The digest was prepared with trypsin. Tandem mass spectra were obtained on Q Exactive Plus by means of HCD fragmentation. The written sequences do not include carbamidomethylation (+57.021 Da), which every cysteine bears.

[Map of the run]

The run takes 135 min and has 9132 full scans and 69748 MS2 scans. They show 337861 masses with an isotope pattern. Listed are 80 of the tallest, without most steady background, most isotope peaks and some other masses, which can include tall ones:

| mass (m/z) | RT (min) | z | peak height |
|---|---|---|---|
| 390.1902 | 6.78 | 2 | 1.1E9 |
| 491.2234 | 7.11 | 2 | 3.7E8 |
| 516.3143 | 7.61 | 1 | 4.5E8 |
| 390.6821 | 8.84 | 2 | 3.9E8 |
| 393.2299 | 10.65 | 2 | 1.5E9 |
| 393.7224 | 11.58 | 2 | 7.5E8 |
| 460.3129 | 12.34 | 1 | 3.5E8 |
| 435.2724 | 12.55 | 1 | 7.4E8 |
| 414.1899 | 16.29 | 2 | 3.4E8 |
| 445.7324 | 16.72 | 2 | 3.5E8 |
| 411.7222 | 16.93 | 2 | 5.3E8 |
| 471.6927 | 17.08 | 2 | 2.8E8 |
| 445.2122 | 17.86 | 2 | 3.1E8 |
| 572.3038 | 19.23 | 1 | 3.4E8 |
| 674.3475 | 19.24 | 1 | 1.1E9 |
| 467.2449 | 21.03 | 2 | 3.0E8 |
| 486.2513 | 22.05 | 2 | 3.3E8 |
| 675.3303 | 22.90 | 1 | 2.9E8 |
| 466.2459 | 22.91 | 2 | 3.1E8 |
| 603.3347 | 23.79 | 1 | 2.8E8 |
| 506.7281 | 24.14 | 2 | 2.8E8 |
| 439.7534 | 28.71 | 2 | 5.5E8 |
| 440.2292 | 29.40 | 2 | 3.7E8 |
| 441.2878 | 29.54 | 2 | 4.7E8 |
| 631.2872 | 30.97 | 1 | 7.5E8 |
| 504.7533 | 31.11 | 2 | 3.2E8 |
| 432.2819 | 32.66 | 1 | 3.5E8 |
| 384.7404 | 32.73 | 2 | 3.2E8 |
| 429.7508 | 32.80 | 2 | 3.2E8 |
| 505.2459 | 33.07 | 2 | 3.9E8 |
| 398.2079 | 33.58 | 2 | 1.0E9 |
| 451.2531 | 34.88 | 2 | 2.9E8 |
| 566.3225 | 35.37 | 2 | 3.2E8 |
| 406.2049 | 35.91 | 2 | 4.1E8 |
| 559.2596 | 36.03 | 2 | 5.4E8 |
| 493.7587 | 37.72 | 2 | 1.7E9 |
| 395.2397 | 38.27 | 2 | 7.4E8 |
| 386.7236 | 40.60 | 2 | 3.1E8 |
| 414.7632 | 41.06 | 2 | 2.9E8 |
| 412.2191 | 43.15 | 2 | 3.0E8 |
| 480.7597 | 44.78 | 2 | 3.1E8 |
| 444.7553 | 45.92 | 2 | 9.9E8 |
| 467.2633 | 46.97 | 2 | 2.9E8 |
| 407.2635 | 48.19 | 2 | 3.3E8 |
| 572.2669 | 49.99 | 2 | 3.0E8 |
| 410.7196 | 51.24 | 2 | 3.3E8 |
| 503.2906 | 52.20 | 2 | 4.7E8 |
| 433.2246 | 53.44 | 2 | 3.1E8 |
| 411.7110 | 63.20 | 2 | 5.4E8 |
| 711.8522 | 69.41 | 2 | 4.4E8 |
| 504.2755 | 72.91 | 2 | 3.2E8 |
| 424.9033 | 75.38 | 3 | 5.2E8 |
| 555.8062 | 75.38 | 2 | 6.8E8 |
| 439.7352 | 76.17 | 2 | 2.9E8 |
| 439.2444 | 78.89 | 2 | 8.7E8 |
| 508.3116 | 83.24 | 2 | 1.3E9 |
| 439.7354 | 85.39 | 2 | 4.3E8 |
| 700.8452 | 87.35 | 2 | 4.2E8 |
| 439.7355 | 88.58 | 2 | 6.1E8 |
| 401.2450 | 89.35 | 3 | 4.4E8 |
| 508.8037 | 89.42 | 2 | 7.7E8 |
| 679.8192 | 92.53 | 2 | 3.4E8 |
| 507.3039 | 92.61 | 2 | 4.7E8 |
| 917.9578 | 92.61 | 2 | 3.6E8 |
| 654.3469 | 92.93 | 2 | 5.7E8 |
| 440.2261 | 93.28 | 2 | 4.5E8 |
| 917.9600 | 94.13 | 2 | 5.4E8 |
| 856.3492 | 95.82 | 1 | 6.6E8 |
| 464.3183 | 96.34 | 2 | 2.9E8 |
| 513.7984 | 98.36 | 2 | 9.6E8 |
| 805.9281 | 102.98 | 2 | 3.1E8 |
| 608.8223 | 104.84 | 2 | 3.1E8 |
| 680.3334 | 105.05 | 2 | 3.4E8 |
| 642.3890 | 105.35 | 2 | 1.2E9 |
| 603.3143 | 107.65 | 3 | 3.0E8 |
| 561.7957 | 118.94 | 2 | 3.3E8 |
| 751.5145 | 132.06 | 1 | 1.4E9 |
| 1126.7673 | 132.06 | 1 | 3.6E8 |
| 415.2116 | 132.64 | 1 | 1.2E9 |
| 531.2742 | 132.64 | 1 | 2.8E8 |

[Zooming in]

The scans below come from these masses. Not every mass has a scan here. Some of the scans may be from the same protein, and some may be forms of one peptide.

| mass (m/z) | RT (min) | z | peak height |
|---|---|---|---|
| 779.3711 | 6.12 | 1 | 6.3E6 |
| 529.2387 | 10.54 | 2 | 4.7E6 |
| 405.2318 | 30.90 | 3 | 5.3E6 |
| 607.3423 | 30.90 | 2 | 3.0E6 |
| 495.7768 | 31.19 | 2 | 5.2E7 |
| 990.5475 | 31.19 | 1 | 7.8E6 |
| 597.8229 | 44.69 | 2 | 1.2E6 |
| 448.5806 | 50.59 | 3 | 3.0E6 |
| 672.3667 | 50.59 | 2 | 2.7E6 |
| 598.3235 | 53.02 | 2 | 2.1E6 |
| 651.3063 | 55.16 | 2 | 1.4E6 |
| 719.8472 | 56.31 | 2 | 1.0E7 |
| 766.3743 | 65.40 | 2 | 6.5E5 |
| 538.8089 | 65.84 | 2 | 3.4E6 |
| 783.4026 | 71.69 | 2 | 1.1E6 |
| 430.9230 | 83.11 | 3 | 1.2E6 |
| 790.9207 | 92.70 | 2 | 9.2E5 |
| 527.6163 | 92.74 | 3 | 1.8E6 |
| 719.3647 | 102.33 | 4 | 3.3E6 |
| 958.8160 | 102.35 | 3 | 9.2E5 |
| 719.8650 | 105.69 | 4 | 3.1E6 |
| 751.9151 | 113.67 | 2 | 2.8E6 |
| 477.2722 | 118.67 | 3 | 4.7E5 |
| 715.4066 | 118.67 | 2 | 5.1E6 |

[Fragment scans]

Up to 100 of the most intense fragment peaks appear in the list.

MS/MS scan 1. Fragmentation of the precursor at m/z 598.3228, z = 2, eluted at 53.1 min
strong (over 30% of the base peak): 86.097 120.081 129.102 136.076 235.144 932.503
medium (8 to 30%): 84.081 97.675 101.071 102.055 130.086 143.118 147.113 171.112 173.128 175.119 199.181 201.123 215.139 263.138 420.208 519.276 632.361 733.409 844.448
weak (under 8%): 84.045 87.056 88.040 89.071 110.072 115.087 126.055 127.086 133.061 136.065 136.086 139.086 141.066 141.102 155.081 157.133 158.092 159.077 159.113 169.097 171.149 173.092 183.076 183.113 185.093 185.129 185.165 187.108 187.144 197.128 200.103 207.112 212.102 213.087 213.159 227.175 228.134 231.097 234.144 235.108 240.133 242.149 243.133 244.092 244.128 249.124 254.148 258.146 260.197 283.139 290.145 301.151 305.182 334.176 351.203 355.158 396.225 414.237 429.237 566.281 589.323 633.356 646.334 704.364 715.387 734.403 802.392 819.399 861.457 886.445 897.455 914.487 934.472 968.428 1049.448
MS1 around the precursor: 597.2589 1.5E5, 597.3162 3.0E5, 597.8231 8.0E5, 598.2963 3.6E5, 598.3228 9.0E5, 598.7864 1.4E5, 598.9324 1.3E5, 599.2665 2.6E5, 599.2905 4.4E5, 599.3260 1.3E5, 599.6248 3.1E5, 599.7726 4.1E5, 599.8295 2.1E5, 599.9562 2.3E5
Possible sequences:
1. YVAQTIVDASK via the M+1 peak | secure, 99%
Assignments:
136.076: immonium Y
235.144: a(2)
86.097: immonium L/I
932.503: y(9)
129.102: y(1)-H2O
263.138: b(2)
733.409: y(7)
84.081: immonium K-NH3
147.113: y(1)
420.208: y(4)
632.361: y(6)
143.118: int. VA-CO
519.276: y(5)
101.071: immonium Q
130.086: y(1)-NH3
215.139: int. TI
171.112: int. VA
200.103: int. AQ
84.045: immonium Q-NH3
305.182: y(3)
187.144: int. TI-CO
334.176: b(3)
283.139: int. AQT-H2O
301.151: int. AQT
234.144: y(2)
185.165: int. IV-CO
213.159: int. IV
141.066: int. AS-H2O
159.077: int. AS
197.128: int. TI-H2O
914.487: y(9)-H2O
414.237: int. AQTI
429.237: int. TIVD
88.040: immonium D

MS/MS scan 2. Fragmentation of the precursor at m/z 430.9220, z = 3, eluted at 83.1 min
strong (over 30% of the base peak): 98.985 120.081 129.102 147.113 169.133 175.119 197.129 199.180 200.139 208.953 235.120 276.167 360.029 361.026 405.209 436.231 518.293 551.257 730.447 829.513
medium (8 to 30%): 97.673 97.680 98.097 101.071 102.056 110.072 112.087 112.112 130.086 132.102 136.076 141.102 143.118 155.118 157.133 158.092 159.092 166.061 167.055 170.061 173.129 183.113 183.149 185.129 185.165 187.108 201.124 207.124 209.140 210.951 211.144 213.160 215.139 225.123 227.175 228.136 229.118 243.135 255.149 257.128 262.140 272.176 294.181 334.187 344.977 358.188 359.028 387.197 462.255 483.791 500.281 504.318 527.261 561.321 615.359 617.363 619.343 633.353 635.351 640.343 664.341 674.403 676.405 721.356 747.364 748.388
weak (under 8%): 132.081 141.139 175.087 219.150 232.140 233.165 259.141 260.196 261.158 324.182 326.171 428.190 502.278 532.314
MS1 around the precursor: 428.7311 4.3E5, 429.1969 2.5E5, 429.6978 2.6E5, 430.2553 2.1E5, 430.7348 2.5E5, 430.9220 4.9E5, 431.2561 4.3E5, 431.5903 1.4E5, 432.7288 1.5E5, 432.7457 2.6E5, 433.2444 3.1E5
Possible sequences:
1. NLPHVLVLETR | secure, 99%
Assignments:
200.139: a(2)
276.167: y(2)
518.293: y(4)
829.513: y(7)
730.447: y(6)
175.119: y(1)
405.209: y(3)
617.363: y(5)
110.072: immonium H
561.321: b(5)
158.092: y(1)-NH3
483.791: y(8)++
500.281: y(4)-H2O
674.403: b(6)
102.056: immonium E
387.197: y(3)-H2O
334.187: int. PHV
228.136: b(2)
112.087: immonium R-NH3
532.314: y(9)++
259.141: y(2)-NH3

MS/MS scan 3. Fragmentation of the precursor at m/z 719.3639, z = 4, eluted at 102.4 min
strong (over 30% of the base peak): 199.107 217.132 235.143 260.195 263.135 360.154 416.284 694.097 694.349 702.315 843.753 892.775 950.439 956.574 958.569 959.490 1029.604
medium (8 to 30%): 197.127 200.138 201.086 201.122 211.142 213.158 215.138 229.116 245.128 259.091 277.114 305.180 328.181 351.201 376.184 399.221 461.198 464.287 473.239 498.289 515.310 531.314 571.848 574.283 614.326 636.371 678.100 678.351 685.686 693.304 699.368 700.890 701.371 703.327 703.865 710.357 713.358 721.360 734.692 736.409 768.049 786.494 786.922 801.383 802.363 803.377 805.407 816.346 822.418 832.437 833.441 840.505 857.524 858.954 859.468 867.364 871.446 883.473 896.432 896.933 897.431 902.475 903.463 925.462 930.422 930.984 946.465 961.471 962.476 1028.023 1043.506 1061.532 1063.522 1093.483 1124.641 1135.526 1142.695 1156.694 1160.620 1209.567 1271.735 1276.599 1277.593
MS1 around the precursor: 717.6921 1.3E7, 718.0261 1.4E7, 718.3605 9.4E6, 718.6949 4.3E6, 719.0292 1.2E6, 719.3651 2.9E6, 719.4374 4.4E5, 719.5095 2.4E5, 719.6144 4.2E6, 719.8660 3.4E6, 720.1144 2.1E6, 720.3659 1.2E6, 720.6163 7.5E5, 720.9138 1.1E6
Possible sequences:
1. TPFDLVM[Oxidation]HGGSGSTAEEIATAVRN[Deamidated]GVIK | probable, 95%
Assignments:
1029.604: y(10)
694.349: y(27)++++ 13C
702.315: b(14)++
959.490: y(20)++
958.569: y(9)
199.107: b(2)
694.097: y(27)++++
416.284: y(4)
892.775: y(26)+++
843.753: y(25)+++
260.195: y(2)
360.154: int. PFD
1028.023: y(21)++
802.363: b(16)++
930.984: y(19)++
376.184: int. FDL
857.524: y(8)
685.686: y(21)+++
805.407: y(24)+++
840.505: y(8)-NH3
736.409: y(14)++
1142.695: y(11)
571.848: y(11)++
531.314: y(5)
461.198: b(4)
700.890: y(13)++
902.475: y(18)++
515.310: y(10)++
734.692: y(22)+++
636.371: y(12)++
1271.735: y(12)
574.283: b(5)
786.922: y(15)++
473.239: int. PFDL
786.494: y(7)
858.954: y(17)++
693.304: b(14)-H2O++

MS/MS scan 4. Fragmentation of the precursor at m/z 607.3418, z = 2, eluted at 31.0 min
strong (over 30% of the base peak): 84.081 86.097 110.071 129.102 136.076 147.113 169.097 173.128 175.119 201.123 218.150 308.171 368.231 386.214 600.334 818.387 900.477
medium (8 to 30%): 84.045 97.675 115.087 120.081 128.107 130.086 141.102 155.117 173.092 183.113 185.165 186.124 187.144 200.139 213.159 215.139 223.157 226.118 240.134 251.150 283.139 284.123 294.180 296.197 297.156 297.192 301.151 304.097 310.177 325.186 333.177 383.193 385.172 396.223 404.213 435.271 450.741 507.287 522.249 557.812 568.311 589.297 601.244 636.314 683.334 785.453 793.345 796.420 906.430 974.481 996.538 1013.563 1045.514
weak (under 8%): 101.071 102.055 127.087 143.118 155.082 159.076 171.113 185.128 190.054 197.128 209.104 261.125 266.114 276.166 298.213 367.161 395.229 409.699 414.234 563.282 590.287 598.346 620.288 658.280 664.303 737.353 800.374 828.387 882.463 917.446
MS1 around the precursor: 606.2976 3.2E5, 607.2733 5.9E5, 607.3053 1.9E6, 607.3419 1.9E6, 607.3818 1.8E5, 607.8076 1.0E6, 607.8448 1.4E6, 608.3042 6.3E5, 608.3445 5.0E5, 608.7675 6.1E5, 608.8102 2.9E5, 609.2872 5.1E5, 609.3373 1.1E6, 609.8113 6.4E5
Possible sequences:
1. VTLDGKPVADAK | secure, 99%
Assignments:
129.102: y(1)-H2O
86.097: immonium L/I
218.150: y(2)
900.477: y(9)
600.334: y(6)
201.123: b(2)
147.113: y(1)
173.128: a(2)
84.081: immonium K-NH3
1013.563: y(10)
507.287: y(10)++
450.741: y(9)++
183.113: b(2)-H2O
785.453: y(8)
130.086: y(1)-NH3
557.812: y(11)++
296.197: b(3)-H2O
200.139: y(2)-H2O
383.193: int. PVAD
333.177: y(3)
996.538: b(10)
404.213: y(4)
301.151: int. DGK
882.463: y(9)-H2O
414.234: int. LDGK

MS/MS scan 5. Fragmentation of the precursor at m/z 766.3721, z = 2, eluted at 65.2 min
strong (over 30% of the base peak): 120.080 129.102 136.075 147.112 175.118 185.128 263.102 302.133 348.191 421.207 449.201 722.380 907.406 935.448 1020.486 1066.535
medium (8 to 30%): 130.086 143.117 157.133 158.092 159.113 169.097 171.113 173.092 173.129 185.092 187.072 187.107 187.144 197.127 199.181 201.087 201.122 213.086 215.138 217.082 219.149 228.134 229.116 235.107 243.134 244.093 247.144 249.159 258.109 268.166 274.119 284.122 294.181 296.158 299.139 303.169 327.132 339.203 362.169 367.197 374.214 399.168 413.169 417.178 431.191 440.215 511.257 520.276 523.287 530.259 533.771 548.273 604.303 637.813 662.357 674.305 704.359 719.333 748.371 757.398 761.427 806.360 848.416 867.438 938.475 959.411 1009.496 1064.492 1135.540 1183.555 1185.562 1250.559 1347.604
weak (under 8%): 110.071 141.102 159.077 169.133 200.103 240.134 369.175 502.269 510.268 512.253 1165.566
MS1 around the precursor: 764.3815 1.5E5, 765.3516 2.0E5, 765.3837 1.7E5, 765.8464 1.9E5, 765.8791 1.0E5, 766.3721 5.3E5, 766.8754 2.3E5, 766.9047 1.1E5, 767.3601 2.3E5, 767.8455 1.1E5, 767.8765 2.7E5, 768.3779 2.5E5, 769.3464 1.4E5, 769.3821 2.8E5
Possible sequences:
1. AIYYITSDTEAGAR via the M+1 peak | probable, 90%
Assignments:
136.075: immonium Y
907.406: y(9)
302.133: int. TEA
175.118: y(1)
1020.486: y(10)
185.128: b(2)
348.191: b(3)
157.133: a(2)
284.122: int. TEA-H2O
806.360: y(8)
1183.555: y(11)
604.303: y(6)
511.257: b(4)
719.333: y(7)
258.109: int. EAG
440.215: int. IYY
374.214: y(4)
158.092: y(1)-NH3
200.103: int. AGA

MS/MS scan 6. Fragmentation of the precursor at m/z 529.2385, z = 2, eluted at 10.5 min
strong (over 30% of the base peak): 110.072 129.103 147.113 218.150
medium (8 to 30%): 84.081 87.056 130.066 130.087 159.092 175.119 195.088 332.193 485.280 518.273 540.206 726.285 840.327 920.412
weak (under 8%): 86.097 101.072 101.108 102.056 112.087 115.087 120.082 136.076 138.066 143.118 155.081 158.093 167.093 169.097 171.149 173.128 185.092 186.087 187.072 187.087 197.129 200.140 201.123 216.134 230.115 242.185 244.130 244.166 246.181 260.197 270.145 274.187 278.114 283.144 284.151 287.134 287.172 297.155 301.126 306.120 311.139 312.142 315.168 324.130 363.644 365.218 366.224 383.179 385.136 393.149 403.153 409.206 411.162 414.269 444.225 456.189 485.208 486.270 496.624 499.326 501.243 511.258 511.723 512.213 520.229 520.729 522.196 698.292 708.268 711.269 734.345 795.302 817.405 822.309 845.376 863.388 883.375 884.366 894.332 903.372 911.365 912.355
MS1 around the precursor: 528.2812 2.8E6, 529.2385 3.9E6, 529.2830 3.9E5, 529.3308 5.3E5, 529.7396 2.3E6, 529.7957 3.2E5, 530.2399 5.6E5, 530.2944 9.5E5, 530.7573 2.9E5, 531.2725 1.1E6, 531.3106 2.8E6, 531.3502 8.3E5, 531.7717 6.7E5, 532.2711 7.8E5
Possible sequences:
1. HGESEWNAK | secure, 99%
Assignments:
110.072: immonium H
129.103: y(1)-H2O
218.150: y(2)
147.113: y(1)
195.088: b(2)
920.412: y(8)
540.206: b(5)
84.081: immonium K-NH3
130.087: y(1)-NH3
726.285: b(6)
840.327: b(7)
159.092: immonium W
332.193: y(3)
518.273: y(4)
87.056: immonium N
306.120: b(3)-H2O
200.140: y(2)-H2O
324.130: b(3)
863.388: y(7)
734.345: y(6)
520.729: precursor-NH3++
522.196: b(5)-H2O
315.168: y(3)-NH3
520.229: precursor-H2O++
167.093: a(2)
698.292: a(6)
911.365: b(8)
411.162: b(4)
201.123: y(2)-NH3
883.375: a(8)
512.213: a(5)
101.108: immonium K
501.243: y(4)-NH3
158.093: int. NA-CO
708.268: b(6)-H2O
363.644: b(6)++
894.332: b(8)-NH3
102.056: immonium E
456.189: b(8)++
393.149: b(4)-H2O
845.376: y(7)-H2O
187.072: int. GE
186.087: int. NA

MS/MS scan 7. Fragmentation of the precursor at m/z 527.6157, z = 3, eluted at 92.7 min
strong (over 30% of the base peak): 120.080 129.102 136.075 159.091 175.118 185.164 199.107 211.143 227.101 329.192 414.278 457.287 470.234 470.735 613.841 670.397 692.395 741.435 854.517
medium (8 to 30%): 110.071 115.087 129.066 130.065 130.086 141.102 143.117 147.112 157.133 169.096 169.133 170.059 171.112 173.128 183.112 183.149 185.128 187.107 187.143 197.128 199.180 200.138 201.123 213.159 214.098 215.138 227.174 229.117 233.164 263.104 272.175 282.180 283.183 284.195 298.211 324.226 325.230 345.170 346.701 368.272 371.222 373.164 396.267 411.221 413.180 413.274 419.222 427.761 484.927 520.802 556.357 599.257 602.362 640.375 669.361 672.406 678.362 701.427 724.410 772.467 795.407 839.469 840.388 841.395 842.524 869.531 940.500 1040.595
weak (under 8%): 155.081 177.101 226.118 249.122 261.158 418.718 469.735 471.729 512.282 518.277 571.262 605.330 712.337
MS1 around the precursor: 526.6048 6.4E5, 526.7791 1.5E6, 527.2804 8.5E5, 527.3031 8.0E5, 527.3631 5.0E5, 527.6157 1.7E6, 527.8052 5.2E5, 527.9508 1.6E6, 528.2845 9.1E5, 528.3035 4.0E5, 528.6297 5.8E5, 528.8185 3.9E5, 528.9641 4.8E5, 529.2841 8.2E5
Possible sequences:
1. GAPEWWIANVKPGR | secure, 99%
Assignments:
329.192: y(3)
741.435: y(7)
854.517: y(8)
159.091: immonium W
613.841: y(10)++
175.118: y(1)
670.397: y(6)
457.287: y(4)
520.802: y(9)++
484.927: y(12)+++
427.761: y(8)++
371.222: y(7)++
413.180: int. PEW
1040.595: y(9)
678.362: y(11)++
556.357: y(5)
129.066: b(2)
599.257: int. PEWW
724.410: y(7)-NH3
669.361: y(11)-H2O++
226.118: b(3)
605.330: y(10)-NH3++

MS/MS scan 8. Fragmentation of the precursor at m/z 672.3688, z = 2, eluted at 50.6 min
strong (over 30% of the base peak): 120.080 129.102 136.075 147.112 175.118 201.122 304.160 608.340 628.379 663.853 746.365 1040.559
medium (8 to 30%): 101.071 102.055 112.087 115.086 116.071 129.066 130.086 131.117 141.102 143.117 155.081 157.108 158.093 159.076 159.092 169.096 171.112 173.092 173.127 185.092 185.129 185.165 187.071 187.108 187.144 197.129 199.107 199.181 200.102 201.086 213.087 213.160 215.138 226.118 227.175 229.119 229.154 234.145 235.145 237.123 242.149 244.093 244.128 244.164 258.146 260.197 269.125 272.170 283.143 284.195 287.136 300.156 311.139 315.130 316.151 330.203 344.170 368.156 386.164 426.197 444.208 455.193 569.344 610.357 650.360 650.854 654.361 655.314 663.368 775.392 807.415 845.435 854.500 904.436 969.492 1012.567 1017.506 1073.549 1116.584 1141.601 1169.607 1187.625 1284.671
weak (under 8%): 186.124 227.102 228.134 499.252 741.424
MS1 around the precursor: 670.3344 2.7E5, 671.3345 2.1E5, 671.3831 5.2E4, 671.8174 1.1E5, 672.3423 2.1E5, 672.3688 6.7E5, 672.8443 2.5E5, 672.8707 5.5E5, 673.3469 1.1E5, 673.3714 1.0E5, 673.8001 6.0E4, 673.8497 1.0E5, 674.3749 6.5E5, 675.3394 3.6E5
Possible sequences:
1. RAVLEATLGEER | secure, 99%
Assignments:
175.118: y(1)
663.853: precursor-NH3++
304.160: y(2)
1040.559: b(10)
1169.607: b(11)
775.392: y(7)
444.208: y(8)-NH3++
1187.625: y(11)
157.108: y(1)-H2O
663.368: precursor-H2O++
854.500: b(8)
569.344: b(5)
112.087: immonium R-NH3
102.055: immonium E
284.195: int. AVL
158.093: y(1)-NH3
1116.584: y(10)
344.170: y(6)-NH3++
300.156: int. LGE
904.436: y(8)
1017.506: y(9)
287.136: y(2)-NH3
741.424: b(7)

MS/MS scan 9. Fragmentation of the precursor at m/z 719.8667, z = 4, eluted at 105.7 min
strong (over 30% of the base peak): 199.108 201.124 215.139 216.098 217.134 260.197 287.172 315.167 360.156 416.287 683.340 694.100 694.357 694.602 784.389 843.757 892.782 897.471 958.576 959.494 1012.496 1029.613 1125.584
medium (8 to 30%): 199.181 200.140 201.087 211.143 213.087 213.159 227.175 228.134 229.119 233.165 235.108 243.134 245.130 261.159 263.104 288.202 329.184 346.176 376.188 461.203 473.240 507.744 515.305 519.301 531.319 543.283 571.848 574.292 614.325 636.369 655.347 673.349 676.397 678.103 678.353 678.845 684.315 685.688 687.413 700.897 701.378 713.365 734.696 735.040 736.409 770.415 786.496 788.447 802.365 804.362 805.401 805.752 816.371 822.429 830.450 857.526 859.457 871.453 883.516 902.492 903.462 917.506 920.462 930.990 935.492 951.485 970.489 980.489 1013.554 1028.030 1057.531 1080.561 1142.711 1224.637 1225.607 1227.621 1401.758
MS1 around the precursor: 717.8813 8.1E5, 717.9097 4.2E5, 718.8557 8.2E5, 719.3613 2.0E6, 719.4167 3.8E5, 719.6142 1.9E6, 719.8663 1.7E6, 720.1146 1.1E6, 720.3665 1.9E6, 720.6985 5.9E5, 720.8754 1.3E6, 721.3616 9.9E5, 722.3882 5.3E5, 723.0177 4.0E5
Possible sequences:
1. TPFDLVM[Oxidation]HGGSGSTAEEIATAVRN[Deamidated]GVIK via the M+2 peak | uncertain, 50%
Assignments:
1029.613: y(10)
360.156: int. PFD
958.576: y(9)
416.287: y(4)
959.494: y(20)++
199.108: b(2)
694.357: y(27)++++ 13C
260.197: y(2)
694.602: y(27)++++ 13C2
843.757: y(25)+++
694.100: y(27)++++
892.782: y(26)+++
1028.030: y(21)++
857.526: y(8)
805.401: y(24)+++
461.203: b(4)
930.990: y(19)++
531.319: y(5)
802.365: b(16)++
473.240: int. PFDL
1142.711: y(11)
685.688: y(21)+++
700.897: y(13)++
571.848: y(11)++
786.496: y(7)
734.696: y(22)+++
346.176: b(3)
376.188: int. FDL
902.492: y(18)++
574.292: b(5)
830.450: y(16)++
655.347: b(6)-H2O
515.305: y(10)++
673.349: b(6)
636.369: y(12)++
736.409: y(14)++
687.413: y(6)
507.744: b(9)++

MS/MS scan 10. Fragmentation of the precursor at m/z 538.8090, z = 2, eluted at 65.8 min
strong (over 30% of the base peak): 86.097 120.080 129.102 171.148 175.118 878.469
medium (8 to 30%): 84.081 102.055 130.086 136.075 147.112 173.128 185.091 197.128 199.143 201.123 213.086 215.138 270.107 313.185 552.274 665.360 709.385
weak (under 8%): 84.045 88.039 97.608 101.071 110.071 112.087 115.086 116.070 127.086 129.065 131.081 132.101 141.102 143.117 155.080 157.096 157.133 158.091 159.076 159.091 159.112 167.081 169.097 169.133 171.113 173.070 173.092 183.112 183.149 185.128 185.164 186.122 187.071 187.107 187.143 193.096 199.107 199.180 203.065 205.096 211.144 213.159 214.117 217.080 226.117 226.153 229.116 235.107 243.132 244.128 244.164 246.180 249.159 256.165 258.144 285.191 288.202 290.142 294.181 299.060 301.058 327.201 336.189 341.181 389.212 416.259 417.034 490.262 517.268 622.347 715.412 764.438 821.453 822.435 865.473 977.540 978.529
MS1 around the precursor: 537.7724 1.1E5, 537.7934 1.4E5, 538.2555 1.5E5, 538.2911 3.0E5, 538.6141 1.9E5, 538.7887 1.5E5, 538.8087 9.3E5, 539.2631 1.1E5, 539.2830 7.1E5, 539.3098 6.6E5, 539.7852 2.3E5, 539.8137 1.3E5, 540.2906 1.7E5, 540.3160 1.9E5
Possible sequences:
1. VVGGVLYVDR | secure, 99%
Assignments:
86.097: immonium L/I
878.469: y(8)
171.148: a(2)
129.102: int. VG-CO
175.118: y(1)
136.075: immonium Y
199.143: b(2)
665.360: y(5)
552.274: y(4)
313.185: b(4)
214.117: int. VGG
285.191: a(4)
821.453: y(7)
185.164: int. VL-CO
213.159: int. VL
977.540: y(9)
389.212: y(3)
327.201: int. GGVL
158.091: y(1)-NH3
157.096: int. VG
112.087: immonium R-NH3
764.438: y(6)
88.039: immonium D
256.165: b(3)
290.142: y(2)

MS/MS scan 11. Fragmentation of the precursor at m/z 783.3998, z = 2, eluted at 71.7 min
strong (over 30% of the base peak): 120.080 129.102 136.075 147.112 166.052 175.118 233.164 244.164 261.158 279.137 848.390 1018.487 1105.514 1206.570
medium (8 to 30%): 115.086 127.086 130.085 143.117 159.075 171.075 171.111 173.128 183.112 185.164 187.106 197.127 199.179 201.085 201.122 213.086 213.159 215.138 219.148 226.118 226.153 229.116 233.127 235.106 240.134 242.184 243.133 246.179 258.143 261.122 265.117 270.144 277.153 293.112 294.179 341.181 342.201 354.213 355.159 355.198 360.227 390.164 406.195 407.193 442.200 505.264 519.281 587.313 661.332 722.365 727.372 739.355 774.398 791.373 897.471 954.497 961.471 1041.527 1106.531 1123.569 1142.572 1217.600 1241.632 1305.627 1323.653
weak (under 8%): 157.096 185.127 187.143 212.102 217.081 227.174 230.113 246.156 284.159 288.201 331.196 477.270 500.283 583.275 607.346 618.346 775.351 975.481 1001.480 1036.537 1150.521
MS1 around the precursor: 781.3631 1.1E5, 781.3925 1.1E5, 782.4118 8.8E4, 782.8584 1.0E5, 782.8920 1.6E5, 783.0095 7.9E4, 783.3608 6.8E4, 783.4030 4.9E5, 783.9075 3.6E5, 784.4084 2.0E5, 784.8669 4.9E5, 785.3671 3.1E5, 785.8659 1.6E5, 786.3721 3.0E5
Possible sequences:
1. LFVTSGLGGM[Oxidation]SGAQPK | secure, 99%
Assignments:
129.102: y(1)-H2O
244.164: y(2)
261.158: b(2)
120.080: immonium F
233.164: a(2)
848.390: y(9)
147.112: y(1)
1206.570: y(13)
1018.487: y(11)
1105.514: y(12)
1142.572: y(13)-CH4SO
240.134: int. SGL-H2O
1041.527: y(12)-CH4SO
226.153: y(2)-H2O
961.471: y(10)
954.497: y(11)-CH4SO
130.085: y(1)-NH3
774.398: precursor-H2O++
258.143: int. SGL
587.313: y(6)
360.227: b(3)
727.372: y(8)-CH4SO
1305.627: y(14)
791.373: y(8)
355.198: y(3)-NH3
897.471: y(10)-CH4SO
354.213: y(3)-H2O
500.283: y(5)
1001.480: y(11)-NH3

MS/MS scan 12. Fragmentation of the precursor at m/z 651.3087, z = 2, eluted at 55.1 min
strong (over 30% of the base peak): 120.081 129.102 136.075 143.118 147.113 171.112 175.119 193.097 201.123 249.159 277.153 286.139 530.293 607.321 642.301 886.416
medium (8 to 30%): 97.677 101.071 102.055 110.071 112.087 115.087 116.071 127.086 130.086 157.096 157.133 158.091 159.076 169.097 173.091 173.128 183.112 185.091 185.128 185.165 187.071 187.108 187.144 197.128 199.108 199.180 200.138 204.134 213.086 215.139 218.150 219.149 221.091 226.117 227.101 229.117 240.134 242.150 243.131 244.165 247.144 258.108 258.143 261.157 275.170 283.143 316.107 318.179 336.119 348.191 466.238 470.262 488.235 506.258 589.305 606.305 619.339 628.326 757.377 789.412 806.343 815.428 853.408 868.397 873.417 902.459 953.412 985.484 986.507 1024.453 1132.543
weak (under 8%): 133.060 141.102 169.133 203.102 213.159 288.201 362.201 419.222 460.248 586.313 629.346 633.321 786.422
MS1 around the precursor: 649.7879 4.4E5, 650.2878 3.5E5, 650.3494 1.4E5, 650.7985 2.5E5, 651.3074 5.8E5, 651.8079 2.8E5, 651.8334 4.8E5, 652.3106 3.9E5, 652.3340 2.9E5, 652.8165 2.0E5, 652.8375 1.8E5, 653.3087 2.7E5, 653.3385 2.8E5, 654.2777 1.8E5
Possible sequences:
1. YLAFGCEGQAGK via the M+1 peak | probable, 90%
Assignments:
120.081: immonium F
136.075: immonium Y
129.102: y(1)-H2O
249.159: a(2)
147.113: y(1)
277.153: b(2)
806.343: y(8)
130.086: y(1)-NH3
102.055: immonium E
1024.453: y(10)
101.071: immonium Q
204.134: y(2)
187.108: y(2)-NH3
953.412: y(9)
348.191: b(3)
275.170: y(3)
258.143: y(3)-NH3
460.248: y(5)

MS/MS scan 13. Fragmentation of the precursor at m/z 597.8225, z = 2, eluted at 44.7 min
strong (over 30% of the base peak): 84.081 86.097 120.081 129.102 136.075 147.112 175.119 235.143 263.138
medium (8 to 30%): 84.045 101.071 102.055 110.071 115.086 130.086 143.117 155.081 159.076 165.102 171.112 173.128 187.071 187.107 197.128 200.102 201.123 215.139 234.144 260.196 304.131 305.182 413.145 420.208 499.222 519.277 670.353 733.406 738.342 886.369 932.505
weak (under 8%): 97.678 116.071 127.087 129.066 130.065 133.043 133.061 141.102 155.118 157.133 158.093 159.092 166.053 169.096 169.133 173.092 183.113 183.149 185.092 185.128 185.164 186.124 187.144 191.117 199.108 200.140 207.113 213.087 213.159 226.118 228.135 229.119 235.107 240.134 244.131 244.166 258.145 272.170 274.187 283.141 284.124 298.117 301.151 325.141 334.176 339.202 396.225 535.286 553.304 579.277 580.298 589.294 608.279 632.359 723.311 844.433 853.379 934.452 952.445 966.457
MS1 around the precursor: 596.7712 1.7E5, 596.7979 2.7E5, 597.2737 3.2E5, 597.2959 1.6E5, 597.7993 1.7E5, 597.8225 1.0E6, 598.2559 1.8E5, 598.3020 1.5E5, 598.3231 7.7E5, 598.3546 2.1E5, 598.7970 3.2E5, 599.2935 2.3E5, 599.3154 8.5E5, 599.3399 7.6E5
Possible sequences:
1. YVAQTIVDASK | secure, 99%
Assignments:
136.075: immonium Y
129.102: y(1)-H2O
86.097: immonium L/I
235.143: a(2)
84.081: immonium K-NH3
147.112: y(1)
263.138: b(2)
932.505: y(9)
420.208: y(4)
130.086: y(1)-NH3
733.406: y(7)
519.277: y(5)
101.071: immonium Q
305.182: y(3)
84.045: immonium Q-NH3
234.144: y(2)
301.151: int. AQT
632.359: y(6)
334.176: b(3)
844.433: y(8)-NH3
283.141: int. AQT-H2O

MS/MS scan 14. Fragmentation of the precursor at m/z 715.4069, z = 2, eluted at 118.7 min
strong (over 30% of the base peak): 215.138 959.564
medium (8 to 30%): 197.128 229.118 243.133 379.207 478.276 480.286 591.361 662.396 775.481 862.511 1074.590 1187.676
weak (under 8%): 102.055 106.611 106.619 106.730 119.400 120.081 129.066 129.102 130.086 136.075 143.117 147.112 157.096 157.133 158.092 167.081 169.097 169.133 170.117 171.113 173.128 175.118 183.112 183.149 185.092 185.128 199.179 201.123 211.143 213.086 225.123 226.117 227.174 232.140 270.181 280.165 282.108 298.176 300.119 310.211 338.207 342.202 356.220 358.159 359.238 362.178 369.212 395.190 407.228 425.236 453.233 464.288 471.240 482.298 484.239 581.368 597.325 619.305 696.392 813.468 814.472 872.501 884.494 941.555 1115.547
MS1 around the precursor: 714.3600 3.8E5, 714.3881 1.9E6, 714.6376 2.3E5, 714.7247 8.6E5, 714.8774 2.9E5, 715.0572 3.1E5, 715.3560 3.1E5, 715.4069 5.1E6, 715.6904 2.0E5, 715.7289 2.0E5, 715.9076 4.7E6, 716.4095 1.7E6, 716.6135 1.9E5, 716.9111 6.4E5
Possible sequences:
1. EILDPSIALVFGR | secure, 99%
Assignments:
959.564: y(9)
215.138: a(2)
243.133: b(2)
662.396: y(6)
1074.590: y(10)
1187.676: y(11)
229.118: int. LD
862.511: y(8)
591.361: y(5)
480.286: y(9)++
775.481: y(7)
478.276: y(4)
379.207: y(3)
120.081: immonium F
338.207: b(3)-H2O
225.123: b(2)-H2O
175.118: y(1)
185.092: int. PS
201.123: int. SI
453.233: b(4)-H2O
232.140: y(2)
280.165: int. PSI-H2O
369.212: int. PSIA
183.112: int. SI-H2O
298.176: int. PSI
102.055: a(1)
167.081: int. PS-H2O
482.298: int. PSIAL
282.108: int. DPS-H2O
941.555: y(9)-H2O
471.240: b(4)
157.096: int. PS-CO
173.128: int. SI-CO
300.119: int. DPS
185.128: int. IA
199.179: int. IL-CO
342.202: int. ILD
356.220: b(3)
213.086: int. DP
362.178: y(3)-NH3
157.133: int. IA-CO
227.174: int. IL
158.092: y(1)-NH3

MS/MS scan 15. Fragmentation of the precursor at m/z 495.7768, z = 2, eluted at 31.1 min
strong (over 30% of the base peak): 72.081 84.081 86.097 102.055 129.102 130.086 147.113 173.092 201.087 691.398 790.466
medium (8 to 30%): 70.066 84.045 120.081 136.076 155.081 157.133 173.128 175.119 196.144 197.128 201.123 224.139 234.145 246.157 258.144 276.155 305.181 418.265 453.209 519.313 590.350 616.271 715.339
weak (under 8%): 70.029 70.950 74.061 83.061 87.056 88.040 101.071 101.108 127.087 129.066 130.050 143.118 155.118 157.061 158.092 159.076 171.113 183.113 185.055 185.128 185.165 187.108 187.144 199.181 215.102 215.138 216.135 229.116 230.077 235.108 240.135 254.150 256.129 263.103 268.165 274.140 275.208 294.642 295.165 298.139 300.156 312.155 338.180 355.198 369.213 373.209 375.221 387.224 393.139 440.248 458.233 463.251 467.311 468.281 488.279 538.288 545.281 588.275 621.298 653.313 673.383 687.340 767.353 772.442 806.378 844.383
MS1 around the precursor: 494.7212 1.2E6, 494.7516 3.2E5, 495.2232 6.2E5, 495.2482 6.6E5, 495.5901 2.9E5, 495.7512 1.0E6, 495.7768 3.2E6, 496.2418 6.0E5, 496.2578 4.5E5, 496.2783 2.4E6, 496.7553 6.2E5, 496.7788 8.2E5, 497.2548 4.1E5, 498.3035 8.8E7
Possible sequences:
1. AQ[Deamidated]VTATIASK | secure, 99%
Assignments:
201.087: b(2)
173.092: a(2)
72.081: immonium V
86.097: immonium L/I
129.102: y(1)-H2O
691.398: y(7)
147.113: y(1)
790.466: y(8)
130.086: y(1)-NH3
84.081: immonium K-NH3
201.123: int. VT
590.350: y(6)
305.181: y(3)
157.133: int. IA-CO
519.313: y(5)
173.128: int. VT-CO
197.128: int. TI-H2O
234.145: y(2)
418.265: y(4)
229.116: int. Q[Deamidated]V
215.138: int. TI
185.128: int. IA
74.061: immonium T
300.156: b(3)
183.113: int. VT-H2O
187.144: int. TI-CO
373.209: int. VTAT
159.076: int. AS
387.224: y(8)-NH3++
256.129: int. TAT-H2O
216.135: y(2)-H2O
673.383: y(7)-H2O
274.140: int. TAT
101.108: immonium K

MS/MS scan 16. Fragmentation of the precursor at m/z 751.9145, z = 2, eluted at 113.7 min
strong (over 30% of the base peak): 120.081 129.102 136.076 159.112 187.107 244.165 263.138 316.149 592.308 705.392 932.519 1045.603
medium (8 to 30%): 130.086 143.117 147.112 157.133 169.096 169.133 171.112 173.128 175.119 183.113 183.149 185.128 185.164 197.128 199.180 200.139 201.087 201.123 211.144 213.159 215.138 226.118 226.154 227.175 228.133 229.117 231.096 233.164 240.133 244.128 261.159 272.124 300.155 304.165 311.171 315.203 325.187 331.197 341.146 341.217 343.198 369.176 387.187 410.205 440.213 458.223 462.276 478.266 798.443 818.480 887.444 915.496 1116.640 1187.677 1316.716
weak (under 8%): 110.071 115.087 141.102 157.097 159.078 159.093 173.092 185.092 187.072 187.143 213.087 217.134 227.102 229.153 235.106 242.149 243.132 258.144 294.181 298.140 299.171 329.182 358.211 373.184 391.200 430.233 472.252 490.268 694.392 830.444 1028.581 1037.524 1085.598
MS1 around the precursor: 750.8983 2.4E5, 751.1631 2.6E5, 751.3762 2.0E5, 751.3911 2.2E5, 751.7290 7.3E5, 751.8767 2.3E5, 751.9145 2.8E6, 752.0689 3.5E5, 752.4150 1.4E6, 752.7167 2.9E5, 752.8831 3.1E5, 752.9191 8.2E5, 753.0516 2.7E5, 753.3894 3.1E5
Possible sequences:
1. SVEAALNILNFSPK | secure, 99%
Assignments:
159.112: a(2)
120.081: immonium F
187.107: b(2)
932.519: y(8)
129.102: y(1)-H2O
705.392: y(6)
1045.603: y(9)
244.165: y(2)
592.308: y(5)
316.149: b(3)
1116.640: y(10)
147.112: y(1)
331.197: y(3)
387.187: b(4)
1187.677: y(11)
818.480: y(7)
200.139: int. LN-CO
440.213: b(5)-H2O
228.133: int. LN
201.123: int. VE-CO
157.133: int. AL-CO
369.176: b(4)-H2O
201.087: int. EA
229.117: int. VE
130.086: y(1)-NH3
458.223: b(5)
272.124: int. EAA
478.266: y(4)
1316.716: y(12)
185.128: int. AL
199.180: int. IL-CO
169.096: b(2)-H2O
227.175: int. IL
300.155: int. VEA
226.154: y(2)-H2O
341.217: int. LNI
915.496: y(8)-NH3
298.140: b(3)-H2O
173.092: int. EA-CO
299.171: int. ALN
185.092: int. SP
235.106: int. FS
157.097: int. SP-CO
1028.581: y(9)-NH3

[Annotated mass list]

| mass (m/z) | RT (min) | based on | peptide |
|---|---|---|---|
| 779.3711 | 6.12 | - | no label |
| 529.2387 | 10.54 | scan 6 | HGESEWNAK |
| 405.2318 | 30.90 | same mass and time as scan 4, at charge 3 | VTLDGKPVADAK |
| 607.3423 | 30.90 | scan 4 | VTLDGKPVADAK |
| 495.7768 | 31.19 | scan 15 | AQ[Deamidated]VTATIASK |
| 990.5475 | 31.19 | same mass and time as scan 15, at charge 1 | AQ[Deamidated]VTATIASK |
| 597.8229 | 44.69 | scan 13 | YVAQTIVDASK |
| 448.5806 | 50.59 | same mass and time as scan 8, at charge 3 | RAVLEATLGEER |
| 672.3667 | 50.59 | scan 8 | RAVLEATLGEER |
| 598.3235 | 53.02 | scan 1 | YVAQTIVDASK via the M+1 peak |
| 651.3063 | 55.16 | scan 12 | YLAFGCEGQAGK via the M+1 peak |
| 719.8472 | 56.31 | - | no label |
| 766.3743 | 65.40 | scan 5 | AIYYITSDTEAGAR via the M+1 peak |
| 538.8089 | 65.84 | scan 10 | VVGGVLYVDR |
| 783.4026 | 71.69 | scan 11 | LFVTSGLGGM[Oxidation]SGAQPK |
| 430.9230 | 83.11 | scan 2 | NLPHVLVLETR |
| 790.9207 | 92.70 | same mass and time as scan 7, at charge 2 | GAPEWWIANVKPGR |
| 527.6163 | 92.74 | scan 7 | GAPEWWIANVKPGR |
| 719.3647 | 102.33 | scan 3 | TPFDLVM[Oxidation]HGGSGSTAEEIATAVRN[Deamidated]GVIK |
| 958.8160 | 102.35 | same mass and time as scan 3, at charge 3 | TPFDLVM[Oxidation]HGGSGSTAEEIATAVRN[Deamidated]GVIK |
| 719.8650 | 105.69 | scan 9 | TPFDLVM[Oxidation]HGGSGSTAEEIATAVRN[Deamidated]GVIK via the M+2 peak (only a guess) |
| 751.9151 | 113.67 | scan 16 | SVEAALNILNFSPK |
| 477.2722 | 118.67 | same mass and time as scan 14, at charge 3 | EILDPSIALVFGR |
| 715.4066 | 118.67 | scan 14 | EILDPSIALVFGR |